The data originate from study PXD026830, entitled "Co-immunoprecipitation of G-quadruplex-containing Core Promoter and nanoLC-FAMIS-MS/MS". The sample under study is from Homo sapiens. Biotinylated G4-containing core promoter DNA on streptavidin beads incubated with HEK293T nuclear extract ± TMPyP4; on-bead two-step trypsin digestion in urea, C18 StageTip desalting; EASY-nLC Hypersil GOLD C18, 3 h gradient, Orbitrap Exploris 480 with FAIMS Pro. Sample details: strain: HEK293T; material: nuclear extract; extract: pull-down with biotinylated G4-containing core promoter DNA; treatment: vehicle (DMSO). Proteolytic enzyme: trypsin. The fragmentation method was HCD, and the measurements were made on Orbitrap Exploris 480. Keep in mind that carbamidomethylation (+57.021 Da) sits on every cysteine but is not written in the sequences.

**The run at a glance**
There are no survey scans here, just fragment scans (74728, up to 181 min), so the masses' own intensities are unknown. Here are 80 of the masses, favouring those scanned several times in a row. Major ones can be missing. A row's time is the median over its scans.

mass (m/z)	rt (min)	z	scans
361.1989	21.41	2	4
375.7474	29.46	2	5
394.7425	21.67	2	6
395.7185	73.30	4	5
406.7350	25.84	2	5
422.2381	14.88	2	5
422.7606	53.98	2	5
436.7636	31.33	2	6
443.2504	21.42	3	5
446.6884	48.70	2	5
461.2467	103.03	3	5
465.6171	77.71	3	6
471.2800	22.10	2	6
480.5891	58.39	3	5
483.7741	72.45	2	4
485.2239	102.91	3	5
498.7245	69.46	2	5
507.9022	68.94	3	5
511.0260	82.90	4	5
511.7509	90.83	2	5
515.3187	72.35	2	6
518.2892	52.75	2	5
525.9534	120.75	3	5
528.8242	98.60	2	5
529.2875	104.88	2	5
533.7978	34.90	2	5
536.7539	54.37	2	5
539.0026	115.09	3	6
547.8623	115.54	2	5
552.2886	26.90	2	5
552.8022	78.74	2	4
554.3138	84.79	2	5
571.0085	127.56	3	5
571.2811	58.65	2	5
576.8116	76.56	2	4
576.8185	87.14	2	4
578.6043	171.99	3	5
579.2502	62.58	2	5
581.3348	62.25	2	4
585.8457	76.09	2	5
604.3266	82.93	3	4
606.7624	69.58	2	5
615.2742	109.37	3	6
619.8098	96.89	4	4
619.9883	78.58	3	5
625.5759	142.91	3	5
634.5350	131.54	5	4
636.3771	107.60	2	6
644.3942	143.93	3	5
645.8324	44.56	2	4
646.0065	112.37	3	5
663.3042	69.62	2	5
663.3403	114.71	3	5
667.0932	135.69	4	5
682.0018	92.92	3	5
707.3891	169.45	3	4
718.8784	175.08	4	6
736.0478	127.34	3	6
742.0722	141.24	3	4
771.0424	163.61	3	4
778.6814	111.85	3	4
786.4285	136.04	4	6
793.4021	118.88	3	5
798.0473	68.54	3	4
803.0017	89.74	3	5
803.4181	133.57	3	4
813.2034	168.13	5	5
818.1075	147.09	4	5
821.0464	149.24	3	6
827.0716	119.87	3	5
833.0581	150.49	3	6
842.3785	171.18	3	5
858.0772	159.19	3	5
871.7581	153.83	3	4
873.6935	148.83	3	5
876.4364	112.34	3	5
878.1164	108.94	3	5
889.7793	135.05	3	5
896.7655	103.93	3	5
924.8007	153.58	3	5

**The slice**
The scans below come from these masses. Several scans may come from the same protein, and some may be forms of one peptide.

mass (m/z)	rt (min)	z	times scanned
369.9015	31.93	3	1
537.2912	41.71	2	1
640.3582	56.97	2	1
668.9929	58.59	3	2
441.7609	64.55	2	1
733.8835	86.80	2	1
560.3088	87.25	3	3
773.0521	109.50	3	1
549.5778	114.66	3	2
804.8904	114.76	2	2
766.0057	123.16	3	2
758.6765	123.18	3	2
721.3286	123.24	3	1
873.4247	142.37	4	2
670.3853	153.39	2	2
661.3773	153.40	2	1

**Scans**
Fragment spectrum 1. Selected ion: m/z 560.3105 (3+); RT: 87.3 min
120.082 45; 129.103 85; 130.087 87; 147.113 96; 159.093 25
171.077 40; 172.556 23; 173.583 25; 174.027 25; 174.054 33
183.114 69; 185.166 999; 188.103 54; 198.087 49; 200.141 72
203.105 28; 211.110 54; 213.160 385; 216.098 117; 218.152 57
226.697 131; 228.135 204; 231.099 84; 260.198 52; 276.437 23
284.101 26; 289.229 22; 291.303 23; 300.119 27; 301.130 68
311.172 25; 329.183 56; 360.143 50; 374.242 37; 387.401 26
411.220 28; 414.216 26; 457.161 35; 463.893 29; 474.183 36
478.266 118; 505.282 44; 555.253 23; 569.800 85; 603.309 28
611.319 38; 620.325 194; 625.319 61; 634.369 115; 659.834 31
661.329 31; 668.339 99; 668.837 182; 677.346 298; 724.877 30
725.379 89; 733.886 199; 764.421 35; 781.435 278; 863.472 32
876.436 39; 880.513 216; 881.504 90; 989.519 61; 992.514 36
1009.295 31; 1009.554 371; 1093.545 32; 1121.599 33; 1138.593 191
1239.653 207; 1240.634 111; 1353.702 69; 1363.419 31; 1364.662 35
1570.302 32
Suggested sequence: LVINTEEVFRPYAK - 99%
From: DNA-dependent protein kinase catalytic subunit (PRKDC, P78527)
Ion assignments:
imm(F) 120.082
y1-H2O 129.103
y1-NH3 130.087
y1 147.113
a2 185.166
internal NT-CO 188.103
internal NT-H2O 198.087
y2-H2O 200.141
internal TE-CO 203.105
b2 213.160
internal NT 216.098
y2 218.152
internal IN 228.135
internal TE 231.099
internal INT-H2O 311.172
internal INT 329.183
internal TEE 360.143
internal NTEE 474.183
y4 478.266
y8++ 505.282
y9++ 569.800
y10-H2O++ 611.319
y10++ 620.325
y5 634.369
y11-H2O++ 668.339
y11-NH3++ 668.837
y11++ 677.346
y12-H2O++ 724.877
y12-NH3++ 725.379
y12++ 733.886
y6-NH3 764.421
y6 781.435
y7-NH3 863.472
y7 880.513
y8-NH3 992.514
y8 1009.554
y9 1138.593
y10 1239.653
y11 1353.702

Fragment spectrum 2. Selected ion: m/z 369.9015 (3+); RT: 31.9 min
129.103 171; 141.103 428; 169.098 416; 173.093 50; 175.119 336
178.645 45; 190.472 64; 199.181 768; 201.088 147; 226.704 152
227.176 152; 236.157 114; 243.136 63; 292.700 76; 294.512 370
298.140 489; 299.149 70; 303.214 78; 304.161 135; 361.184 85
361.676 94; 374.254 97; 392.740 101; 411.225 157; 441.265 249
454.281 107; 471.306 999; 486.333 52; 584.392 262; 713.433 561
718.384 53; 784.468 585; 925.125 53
Suggested sequence: LLPAELPAKR - 99%
From: DNA-dependent protein kinase catalytic subunit (PRKDC, P78527)
Ion assignments:
internal PA-CO 141.103
internal PA 169.098
internal AE-CO 173.093
y1 175.119
a2 199.181
internal AE 201.088
b2 227.176
y4++ 236.157
internal EL 243.136
y5++ 292.700
y8+++ 294.512
internal PAE 298.140
y2 303.214
y3 374.254
y7++ 392.740
internal LPAE 411.225
y8++ 441.265
y4-NH3 454.281
y4 471.306
y5 584.392
y6 713.433
y7 784.468

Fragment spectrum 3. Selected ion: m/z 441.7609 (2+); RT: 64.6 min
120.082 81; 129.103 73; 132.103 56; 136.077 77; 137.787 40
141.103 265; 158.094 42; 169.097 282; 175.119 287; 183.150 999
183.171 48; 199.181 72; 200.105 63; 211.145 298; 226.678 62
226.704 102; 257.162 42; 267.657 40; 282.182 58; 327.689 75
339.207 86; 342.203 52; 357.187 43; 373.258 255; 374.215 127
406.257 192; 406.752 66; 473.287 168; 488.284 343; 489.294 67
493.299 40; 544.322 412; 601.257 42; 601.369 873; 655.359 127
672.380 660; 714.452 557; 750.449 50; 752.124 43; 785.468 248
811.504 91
Suggested sequence: PLQAVAQR - 99%
From: DNA-dependent protein kinase catalytic subunit (PRKDC, P78527)
Ion assignments:
y1-NH3 158.094
y1 175.119
a2 183.150
internal QA 200.105
b2 211.145
b3 339.207
y3-NH3 357.187
y3 374.215
y4 473.287
y5 544.322
y6-NH3 655.359
y6 672.380
y7 785.468

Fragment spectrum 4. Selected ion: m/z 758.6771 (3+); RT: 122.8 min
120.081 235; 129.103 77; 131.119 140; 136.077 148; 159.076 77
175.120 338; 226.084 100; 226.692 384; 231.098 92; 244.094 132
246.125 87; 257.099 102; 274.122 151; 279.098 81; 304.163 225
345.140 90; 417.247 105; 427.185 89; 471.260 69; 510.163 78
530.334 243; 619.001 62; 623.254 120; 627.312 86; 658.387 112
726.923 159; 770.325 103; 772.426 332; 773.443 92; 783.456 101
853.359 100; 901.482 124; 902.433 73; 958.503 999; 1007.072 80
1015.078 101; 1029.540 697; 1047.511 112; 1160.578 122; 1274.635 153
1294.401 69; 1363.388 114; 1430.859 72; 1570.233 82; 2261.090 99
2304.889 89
Suggested sequence: LCYDAFTENMAGENQLLER - 99%
From: DNA-dependent protein kinase catalytic subunit (PRKDC, P78527)
Ion assignments:
imm(F) 120.081
imm(Y) 136.077
y1 175.120
internal EN-H2O 226.084
internal TE 231.098
internal EN 244.094
a2 246.125
b2 274.122
internal YD 279.098
y2 304.163
internal TEN 345.140
y3 417.247
y4 530.334
b5 623.254
y5 658.387
b6 770.325
y6 772.426
b7-H2O 853.359
y7 901.482
y8 958.503
y9 1029.540
y10 1160.578
y11 1274.635

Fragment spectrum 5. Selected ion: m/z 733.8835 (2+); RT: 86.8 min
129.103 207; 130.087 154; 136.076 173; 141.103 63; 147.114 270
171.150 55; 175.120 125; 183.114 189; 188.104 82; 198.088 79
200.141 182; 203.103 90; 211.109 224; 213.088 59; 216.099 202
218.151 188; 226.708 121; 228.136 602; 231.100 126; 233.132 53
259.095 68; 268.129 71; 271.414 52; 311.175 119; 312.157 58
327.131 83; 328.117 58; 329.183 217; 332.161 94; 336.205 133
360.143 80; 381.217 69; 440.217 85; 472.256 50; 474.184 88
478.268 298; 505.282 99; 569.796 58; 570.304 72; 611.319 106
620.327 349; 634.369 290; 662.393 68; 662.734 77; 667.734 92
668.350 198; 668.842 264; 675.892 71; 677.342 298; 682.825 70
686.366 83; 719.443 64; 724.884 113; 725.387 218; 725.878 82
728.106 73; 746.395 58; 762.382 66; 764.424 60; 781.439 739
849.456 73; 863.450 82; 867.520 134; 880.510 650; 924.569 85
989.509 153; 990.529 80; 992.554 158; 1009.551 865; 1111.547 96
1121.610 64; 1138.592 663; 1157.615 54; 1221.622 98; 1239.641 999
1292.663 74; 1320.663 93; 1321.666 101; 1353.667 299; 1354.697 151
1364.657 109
Relative to scan 1, the neutral mass is about 212.16 Da lighter. Recurring here: scan 1's y7, y8, y8++, y9, y9++, y10, y10++ and y11++.
Suggested sequence: INTEEVFRPYAK - 99%
From: DNA-dependent protein kinase catalytic subunit (PRKDC, P78527)
Ion assignments:
y1-H2O 129.103
y1-NH3 130.087
imm(Y) 136.076
y1 147.114
internal NT-CO 188.104
internal NT-H2O 198.088
a2 200.141
internal TE-CO 203.103
b2-NH3 211.109
internal TE-H2O 213.088
internal NT 216.099
y2 218.151
b2 228.136
internal TE 231.100
internal EE 259.095
b3-H2O 311.175
b3-NH3 312.157
b3 329.183
internal PYA 332.161
internal TEE 360.143
y3 381.217
b4-H2O 440.217
internal NTEE 474.184
y4 478.268
y8++ 505.282
y9++ 569.796
y10-H2O++ 611.319
y10++ 620.327
y5 634.369
y11++ 677.342
p-H2O++ 724.884
y6 781.439
y7 880.510
b8 989.509
y8 1009.551
y9 1138.592
y10-H2O 1221.622
y10 1239.641
a11 1292.663
b11 1320.663
b11 isotope 1321.666

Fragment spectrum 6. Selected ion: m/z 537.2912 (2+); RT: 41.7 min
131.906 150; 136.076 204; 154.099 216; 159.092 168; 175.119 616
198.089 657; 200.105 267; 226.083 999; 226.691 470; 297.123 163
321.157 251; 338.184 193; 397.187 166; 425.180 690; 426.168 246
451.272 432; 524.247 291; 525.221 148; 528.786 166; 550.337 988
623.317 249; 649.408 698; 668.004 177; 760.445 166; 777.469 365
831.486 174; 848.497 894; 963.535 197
Suggested sequence: QD(-18.01)AQVVLYR - 80%
From: DNA-dependent protein kinase catalytic subunit (PRKDC, P78527), if the peptide is right
Ion assignments:
imm(Y) 136.076
y1 175.119
a2 198.089
internal AQ 200.105
b2 226.083
b3 297.123
y2-NH3 321.157
y2 338.184
a4 397.187
b4 425.180
y3 451.272
b5 524.247
p-NH3++ 528.786
y4 550.337
b6 623.317
y5 649.408
y6-NH3 760.445
y6 777.469
y7-NH3 831.486
y7 848.497

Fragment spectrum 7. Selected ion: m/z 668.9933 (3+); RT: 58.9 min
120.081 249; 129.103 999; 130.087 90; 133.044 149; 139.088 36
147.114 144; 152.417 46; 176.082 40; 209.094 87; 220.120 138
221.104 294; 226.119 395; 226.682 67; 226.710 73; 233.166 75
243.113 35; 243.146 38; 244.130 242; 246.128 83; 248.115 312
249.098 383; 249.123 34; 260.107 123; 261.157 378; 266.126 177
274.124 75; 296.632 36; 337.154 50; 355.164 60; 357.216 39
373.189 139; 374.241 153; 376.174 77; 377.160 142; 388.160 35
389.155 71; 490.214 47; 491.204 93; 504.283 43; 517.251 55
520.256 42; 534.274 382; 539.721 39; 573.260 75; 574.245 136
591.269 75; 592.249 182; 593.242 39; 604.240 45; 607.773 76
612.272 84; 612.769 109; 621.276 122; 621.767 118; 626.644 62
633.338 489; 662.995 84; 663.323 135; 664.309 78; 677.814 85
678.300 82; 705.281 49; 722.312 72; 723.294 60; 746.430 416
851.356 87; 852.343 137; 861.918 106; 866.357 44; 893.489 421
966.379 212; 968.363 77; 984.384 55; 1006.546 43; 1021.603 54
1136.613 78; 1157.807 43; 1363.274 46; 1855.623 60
Suggested sequence: QHQNTMEDKFIVCLNK - 99%
From: DNA-dependent protein kinase catalytic subunit (PRKDC, P78527)
Ion assignments:
imm(F) 120.081
y1-H2O 129.103
y1-NH3 130.087
imm(C(cam)) 133.044
y1 147.114
y2-H2O 243.146
y2-NH3 244.130
internal CL-CO 246.128
b2-H2O 248.115
b2-NH3 249.098
internal VC 260.107
y2 261.157
b2 266.126
internal CL 274.124
b5-NH3++ 296.632
y3-NH3 357.216
y3 374.241
b3-H2O 376.174
b3-NH3 377.160
b4-H2O 490.214
b4-NH3 491.204
internal DKFI 504.283
y4-NH3 517.251
y4 534.274
b5-H2O 591.269
b5-NH3 592.249
b10-H2O++ 621.276
b10-NH3++ 621.767
y5 633.338
p-H2O+++ 662.995
p-NH3+++ 663.323
b11-H2O++ 677.814
b11-NH3++ 678.300
b6-H2O 722.312
b6-NH3 723.294
y6 746.430
b7-H2O 851.356
b7-NH3 852.343
y14-NH3++ 861.918
y7 893.489
b8-H2O 966.379
b8 984.384
y8 1021.603
y9 1136.613

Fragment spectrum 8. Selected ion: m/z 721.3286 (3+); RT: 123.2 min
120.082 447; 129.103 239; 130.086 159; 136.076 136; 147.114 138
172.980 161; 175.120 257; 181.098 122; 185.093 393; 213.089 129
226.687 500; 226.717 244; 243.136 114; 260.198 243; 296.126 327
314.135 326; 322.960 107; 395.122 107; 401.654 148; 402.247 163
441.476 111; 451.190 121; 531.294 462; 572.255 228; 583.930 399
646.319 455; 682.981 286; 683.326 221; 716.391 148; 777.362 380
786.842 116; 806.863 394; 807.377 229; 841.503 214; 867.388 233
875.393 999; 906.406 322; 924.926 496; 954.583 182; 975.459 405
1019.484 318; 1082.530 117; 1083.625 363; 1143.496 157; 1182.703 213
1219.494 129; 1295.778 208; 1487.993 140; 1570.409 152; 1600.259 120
Suggested sequence: DPTVHDDVLELEMDELNR plus a sodium ion in place of a proton (+21.982 Da), site not determined - 90%
From: DNA-dependent protein kinase catalytic subunit (PRKDC, P78527)
Ion assignments:
y1 175.120
a2 185.093
b2 213.089
internal LE 243.136
b3-H2O 296.126
b3 314.135
b7++ 401.654
y3 402.247
b8++ 451.190
y4 531.294
b10++ 572.255
y5 646.319
y6 777.362
y13++ 806.863
y14++ 875.393
y7 906.406
y15++ 924.926
y16++ 975.459
y8 1019.484
b10 1143.496

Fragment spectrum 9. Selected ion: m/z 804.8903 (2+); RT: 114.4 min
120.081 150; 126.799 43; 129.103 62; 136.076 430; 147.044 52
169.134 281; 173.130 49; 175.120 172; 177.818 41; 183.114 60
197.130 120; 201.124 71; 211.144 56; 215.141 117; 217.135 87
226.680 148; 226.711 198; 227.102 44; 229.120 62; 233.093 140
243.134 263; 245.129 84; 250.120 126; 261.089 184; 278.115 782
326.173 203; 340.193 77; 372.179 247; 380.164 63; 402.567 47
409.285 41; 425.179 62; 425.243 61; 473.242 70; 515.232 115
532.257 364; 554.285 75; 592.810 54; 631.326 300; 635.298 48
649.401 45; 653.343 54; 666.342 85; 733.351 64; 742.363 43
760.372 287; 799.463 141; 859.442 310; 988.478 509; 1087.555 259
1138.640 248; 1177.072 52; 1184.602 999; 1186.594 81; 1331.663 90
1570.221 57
Suggested sequence: YNFPVEVEVPMER - 99%
From: DNA-dependent protein kinase catalytic subunit (PRKDC, P78527)
Ion assignments:
imm(F) 120.081
imm(Y) 136.076
internal PV-CO 169.134
y1 175.120
internal PV 197.130
internal VE-CO 201.124
internal FP-CO 217.135
internal VE 229.120
internal FP 245.129
a2 250.120
b2-NH3 261.089
b2 278.115
internal PVE 326.173
y6-NH3++ 372.179
b3 425.179
internal PVEV 425.243
internal FPVE 473.242
y4-NH3 515.232
y4 532.257
internal PVEVE 554.285
y10++ 592.810
y5 631.326
y11++ 666.342
y6-H2O 742.363
y6 760.372
y7 859.442
y8 988.478
y9 1087.555
y10 1184.602
y11 1331.663

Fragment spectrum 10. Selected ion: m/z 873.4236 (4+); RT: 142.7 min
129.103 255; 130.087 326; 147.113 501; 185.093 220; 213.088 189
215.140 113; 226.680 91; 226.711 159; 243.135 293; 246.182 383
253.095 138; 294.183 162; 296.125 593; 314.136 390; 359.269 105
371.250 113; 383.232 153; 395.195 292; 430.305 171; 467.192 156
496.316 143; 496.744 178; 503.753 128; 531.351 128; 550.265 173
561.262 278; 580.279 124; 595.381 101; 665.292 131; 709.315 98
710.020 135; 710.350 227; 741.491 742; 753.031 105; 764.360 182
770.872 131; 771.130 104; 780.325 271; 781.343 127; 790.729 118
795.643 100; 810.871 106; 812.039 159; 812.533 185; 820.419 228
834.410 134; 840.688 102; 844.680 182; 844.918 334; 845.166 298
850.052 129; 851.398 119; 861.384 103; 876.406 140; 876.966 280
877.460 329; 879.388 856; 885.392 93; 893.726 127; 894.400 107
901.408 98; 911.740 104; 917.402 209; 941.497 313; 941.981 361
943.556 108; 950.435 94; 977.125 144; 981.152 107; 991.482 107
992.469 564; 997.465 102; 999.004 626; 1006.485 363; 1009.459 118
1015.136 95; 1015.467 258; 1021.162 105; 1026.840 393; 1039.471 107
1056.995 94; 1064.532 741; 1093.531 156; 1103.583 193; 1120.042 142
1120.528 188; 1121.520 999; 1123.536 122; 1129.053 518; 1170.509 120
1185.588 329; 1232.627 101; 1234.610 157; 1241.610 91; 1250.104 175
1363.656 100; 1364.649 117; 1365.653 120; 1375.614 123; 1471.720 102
Suggested sequence: DPTVHDDVLELEMDELNRHECMAPLTALVK - 99%
From: DNA-dependent protein kinase catalytic subunit (PRKDC, P78527)
Ion assignments:
y1-H2O 129.103
y1-NH3 130.087
y1 147.113
a2 185.093
b2 213.088
internal LT 215.140
internal LE 243.135
y2 246.182
internal HD 253.095
b3-H2O 296.125
b3 314.136
y3 359.269
y7++ 371.250
internal APLT 383.232
b4-H2O 395.195
y4 430.305
internal VHDD 467.192
internal PLTAL 496.316
b9++ 496.744
y5 531.351
b5 550.265
b10++ 561.262
internal PLTALV 595.381
b6 665.292
y18+++ 710.020
y18+++ isotope 710.350
y7 741.491
y19+++ 753.031
b7 780.325
y20+++ 790.729
y8 812.533
y14++ 820.419
b21+++ 850.052
a8 851.398
b8-H2O 861.384
y15++ 876.966
y15++ isotope 877.460
b8 879.388
b22+++ 893.726
b23+++ 917.402
y16++ 941.497
y9 943.556
y25+++ 981.152
b9 992.469
y17++ 999.004
y26+++ 1026.840
y18++ 1064.532
y28+++ 1093.531
y10 1103.583
y19-H2O++ 1120.042
y19-NH3++ 1120.528
b10 1121.520
y19++ 1129.053
y20++ 1185.588
y11 1232.627
b11 1234.610
y21-NH3++ 1241.610
y21++ 1250.104
b12 1363.656
b12 isotope 1364.649
b12 2nd isotope 1365.653
b23++ 1375.614

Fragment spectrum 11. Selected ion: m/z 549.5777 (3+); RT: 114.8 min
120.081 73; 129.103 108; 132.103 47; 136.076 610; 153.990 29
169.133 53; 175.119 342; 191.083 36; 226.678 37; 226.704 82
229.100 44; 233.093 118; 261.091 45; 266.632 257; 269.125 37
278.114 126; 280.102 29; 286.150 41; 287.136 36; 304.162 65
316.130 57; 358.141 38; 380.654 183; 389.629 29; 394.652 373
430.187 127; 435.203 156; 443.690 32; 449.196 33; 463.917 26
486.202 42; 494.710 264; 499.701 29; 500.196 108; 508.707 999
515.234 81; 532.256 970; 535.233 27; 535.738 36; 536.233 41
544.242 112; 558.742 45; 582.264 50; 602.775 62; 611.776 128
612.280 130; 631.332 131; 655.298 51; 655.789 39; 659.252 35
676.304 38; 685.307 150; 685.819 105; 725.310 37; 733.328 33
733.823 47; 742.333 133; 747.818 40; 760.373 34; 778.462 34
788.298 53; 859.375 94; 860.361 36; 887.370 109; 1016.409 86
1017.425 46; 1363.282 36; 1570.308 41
Against scan 9, this peptide measures about 37.95 Da heavier. Recurring here: that scan's b2, y1, y4, y5 and y6. Shifted by that mass, divided by the ion's charge: that scan's y10++ to 611.776, y11++ to 685.307.
Suggested sequence: YNFPVEVEVPMER + a calcium ion in place of two protons (+37.947 Da) (site open) - 90%
From: DNA-dependent protein kinase catalytic subunit (PRKDC, P78527)
Ion assignments:
imm(F) 120.081
imm(Y) 136.076
y1 175.119
internal PM 229.100
b2-NH3 261.091
y4++ 266.632
b2 278.114
y2-H2O 286.150
y2-NH3 287.136
y2 304.162
internal PME 358.141
y3 435.203
y4-NH3 515.234
y4 532.256
y10-H2O++ 602.775
y10++ 611.776
y10++ isotope 612.280
y5 631.332
y11-H2O++ 676.304
y11++ 685.307
y12-H2O++ 733.328
y12-NH3++ 733.823
y12++ 742.333
y6 760.373
b6 788.298
a7 859.375
b7 887.370
b8 1016.409

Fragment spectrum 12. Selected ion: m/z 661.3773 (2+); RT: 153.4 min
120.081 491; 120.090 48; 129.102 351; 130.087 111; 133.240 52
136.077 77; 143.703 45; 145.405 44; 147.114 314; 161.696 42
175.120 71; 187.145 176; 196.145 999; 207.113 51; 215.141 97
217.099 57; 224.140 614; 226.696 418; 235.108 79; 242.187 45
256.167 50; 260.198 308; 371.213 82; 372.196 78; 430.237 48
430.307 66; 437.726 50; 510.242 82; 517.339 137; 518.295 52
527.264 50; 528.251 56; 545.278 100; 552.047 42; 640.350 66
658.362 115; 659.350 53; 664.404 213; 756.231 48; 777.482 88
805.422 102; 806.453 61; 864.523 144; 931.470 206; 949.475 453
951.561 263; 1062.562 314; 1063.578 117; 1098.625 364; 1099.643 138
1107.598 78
Suggested sequence: no reliable match

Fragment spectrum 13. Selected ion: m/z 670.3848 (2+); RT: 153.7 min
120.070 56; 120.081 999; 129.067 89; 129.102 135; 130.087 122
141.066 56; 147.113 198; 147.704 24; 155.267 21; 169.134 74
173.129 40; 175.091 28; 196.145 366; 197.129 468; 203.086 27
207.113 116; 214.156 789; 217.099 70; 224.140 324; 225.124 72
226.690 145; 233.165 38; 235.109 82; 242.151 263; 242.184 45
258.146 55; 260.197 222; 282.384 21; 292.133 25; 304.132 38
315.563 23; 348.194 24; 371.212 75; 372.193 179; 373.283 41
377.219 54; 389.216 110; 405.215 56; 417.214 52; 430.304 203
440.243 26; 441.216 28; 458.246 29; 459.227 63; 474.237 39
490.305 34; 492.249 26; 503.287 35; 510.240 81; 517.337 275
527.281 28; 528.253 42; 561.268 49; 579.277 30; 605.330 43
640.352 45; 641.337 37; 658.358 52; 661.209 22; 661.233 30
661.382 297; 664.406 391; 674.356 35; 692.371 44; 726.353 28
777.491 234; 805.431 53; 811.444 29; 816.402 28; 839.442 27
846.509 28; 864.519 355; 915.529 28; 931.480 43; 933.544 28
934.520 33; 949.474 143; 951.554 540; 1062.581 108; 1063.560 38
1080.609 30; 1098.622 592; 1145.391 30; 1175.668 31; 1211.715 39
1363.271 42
Suggested sequence: QLFSSLFSGILK - 99%
From: DNA-dependent protein kinase catalytic subunit (PRKDC, P78527)
Ion assignments:
imm(F) 120.081
y1-H2O 129.102
y1-NH3 130.087
y1 147.113
internal FS-CO 207.113
a2 214.156
internal FS-H2O 217.099
b2-H2O 224.140
b2-NH3 225.124
internal FS 235.109
b2 242.151
internal SGI 258.146
y2 260.197
internal FSG 292.133
internal LFS 348.194
b3-H2O 371.212
b3-NH3 372.193
y3 373.283
b3 389.216
internal LFSG 405.215
y4 430.304
b4-H2O 458.246
b4-NH3 459.227
y5 517.337
b6-H2O 658.358
p-H2O++ 661.382
y6 664.406
y7 777.491
b7-H2O 805.431
y8-H2O 846.509
y8 864.519
y9-H2O 933.544
y9-NH3 934.520
b9-H2O 949.474
y9 951.554
b10-NH3 1063.560
y10-H2O 1080.609
y10 1098.622
y11 1211.715

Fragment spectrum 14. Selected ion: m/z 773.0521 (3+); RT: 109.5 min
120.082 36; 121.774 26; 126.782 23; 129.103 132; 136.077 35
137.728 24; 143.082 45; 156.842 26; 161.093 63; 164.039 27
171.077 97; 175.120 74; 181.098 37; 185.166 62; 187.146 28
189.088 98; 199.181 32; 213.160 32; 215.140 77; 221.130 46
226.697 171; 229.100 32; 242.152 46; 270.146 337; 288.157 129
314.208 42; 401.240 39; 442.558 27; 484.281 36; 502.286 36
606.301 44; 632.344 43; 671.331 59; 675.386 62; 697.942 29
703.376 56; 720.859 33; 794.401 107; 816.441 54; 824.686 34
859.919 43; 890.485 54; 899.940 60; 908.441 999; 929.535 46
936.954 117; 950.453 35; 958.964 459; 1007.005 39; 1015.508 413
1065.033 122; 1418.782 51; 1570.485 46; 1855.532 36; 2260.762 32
Suggested sequence: STVLTPMFVETQASQGTLQTR + a sodium ion in place of a proton (+21.982 Da) (site open) - 90%
From: DNA-dependent protein kinase catalytic subunit (PRKDC, P78527)
Ion assignments:
imm(F) 120.082
a2 161.093
b2-H2O 171.077
y1 175.120
internal VL-CO 185.166
internal LT-CO 187.146
b2 189.088
internal VL 213.160
internal LT 215.140
internal PM 229.100
internal LQ 242.152
b3-H2O 270.146
b3 288.157
internal TVL 314.208
b4 401.240
b5-H2O 484.281
b5 502.286
y12++ 671.331
y6 675.386
y13++ 720.859
y14++ 794.401
y15++ 859.919
y8 890.485
y16-NH3++ 899.940
y16++ 908.441
y17-NH3++ 950.453
y17++ 958.964
y18-NH3++ 1007.005
y18++ 1015.508
y19++ 1065.033

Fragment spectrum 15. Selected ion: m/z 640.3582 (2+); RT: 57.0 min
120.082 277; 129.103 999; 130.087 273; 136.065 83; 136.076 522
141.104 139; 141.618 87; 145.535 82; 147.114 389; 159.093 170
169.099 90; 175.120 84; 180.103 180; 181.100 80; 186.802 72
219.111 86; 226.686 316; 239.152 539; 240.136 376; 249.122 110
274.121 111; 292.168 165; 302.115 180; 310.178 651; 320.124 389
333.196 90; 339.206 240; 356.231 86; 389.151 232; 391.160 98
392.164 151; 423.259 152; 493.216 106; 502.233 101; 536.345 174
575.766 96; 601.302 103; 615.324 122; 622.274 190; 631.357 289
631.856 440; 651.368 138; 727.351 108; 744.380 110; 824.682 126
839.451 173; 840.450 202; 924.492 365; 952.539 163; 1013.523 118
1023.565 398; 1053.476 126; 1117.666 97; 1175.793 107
Suggested sequence: QKVCLDIIYK - 99%
From: DNA-dependent protein kinase catalytic subunit (PRKDC, P78527)
Ion assignments:
y1-H2O 129.103
y1-NH3 130.087
imm(Y) 136.076
y1 147.114
b2-H2O 239.152
b2-NH3 240.136
internal CL 274.121
y2-H2O 292.168
y2 310.178
b3-NH3 339.206
b3 356.231
internal CLD 389.151
y3 423.259
internal CLDI 502.233
y4 536.345
p-H2O++ 631.357
p-NH3++ 631.856
y5 651.368
b6-NH3 727.351
b6 744.380
b7-H2O 839.451
y7 924.492
b8-H2O 952.539
y8 1023.565

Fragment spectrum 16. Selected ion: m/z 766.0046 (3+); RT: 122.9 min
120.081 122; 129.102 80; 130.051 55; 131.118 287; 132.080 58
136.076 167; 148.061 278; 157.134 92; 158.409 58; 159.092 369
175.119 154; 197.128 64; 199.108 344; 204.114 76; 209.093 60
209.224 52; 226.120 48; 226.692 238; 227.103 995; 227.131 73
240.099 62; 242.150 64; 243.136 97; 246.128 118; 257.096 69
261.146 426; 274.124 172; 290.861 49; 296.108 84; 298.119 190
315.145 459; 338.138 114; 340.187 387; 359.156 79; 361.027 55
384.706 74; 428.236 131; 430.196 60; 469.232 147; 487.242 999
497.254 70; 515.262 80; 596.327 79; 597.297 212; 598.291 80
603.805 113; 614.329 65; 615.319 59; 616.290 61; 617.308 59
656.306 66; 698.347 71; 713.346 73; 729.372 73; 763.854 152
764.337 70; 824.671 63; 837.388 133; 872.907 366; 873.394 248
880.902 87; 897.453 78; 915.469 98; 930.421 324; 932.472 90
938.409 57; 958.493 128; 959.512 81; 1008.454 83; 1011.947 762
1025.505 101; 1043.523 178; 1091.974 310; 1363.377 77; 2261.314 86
Against scan 4, the neutral mass is about 21.98 Da heavier. Recurring here: scan 4's b2, y1 and y8.
Suggested sequence: LCYDAFTENMAGENQLLER + a sodium ion in place of a proton (+21.982 Da) (site open) - 90%
From: DNA-dependent protein kinase catalytic subunit (PRKDC, P78527)
Ion assignments:
imm(F) 120.081
imm(Y) 136.076
y1 175.119
a2 246.128
b2 274.124
y13++ 763.854
y14++ 837.388
y15++ 872.907
y16++ 930.421
y8 958.493
y17++ 1011.947
y18++ 1091.974

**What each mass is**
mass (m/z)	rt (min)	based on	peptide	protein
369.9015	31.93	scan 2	LLPAELPAKR	PRKDC
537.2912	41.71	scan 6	QD(-18.01)AQVVLYR (uncertain)	PRKDC, if the peptide is right
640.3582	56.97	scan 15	QKVCLDIIYK	PRKDC
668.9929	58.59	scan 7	QHQNTMEDKFIVCLNK	PRKDC
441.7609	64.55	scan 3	PLQAVAQR	PRKDC
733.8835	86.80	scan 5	INTEEVFRPYAK	PRKDC
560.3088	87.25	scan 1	LVINTEEVFRPYAK	PRKDC
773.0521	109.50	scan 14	STVLTPMFVETQASQGTLQTR and a sodium ion in place of a proton (+21.982 Da), position not fixed by the fragments	PRKDC
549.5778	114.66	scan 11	YNFPVEVEVPMER + a calcium ion in place of two protons (+37.947 Da) (site open)	PRKDC
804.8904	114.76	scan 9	YNFPVEVEVPMER	PRKDC
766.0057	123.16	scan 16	LCYDAFTENMAGENQLLER plus a sodium ion in place of a proton (+21.982 Da), site not determined	PRKDC
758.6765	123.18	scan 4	LCYDAFTENMAGENQLLER	PRKDC
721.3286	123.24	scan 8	DPTVHDDVLELEMDELNR plus a sodium ion in place of a proton (+21.982 Da), site not determined	PRKDC
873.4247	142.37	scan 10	DPTVHDDVLELEMDELNRHECMAPLTALVK	PRKDC
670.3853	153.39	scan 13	QLFSSLFSGILK	PRKDC
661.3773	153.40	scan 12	no label	-

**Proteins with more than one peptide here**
- Scans 1, 2, 3, 4, 5, 7, 8, 9, 10, 11, 13, 14, 15 and 16: 12 peptides of DNA-dependent protein kinase catalytic subunit (PRKDC, P78527). These scans cover residues 1918-1936, 1988-2000, 2073-2102, 2149-2162, 2351-2366, 2432-2441, 2599-2619, 2793-2800, 2807-2818 and 2900-2909 of its 4128 residues. Scan 6 may belong here too.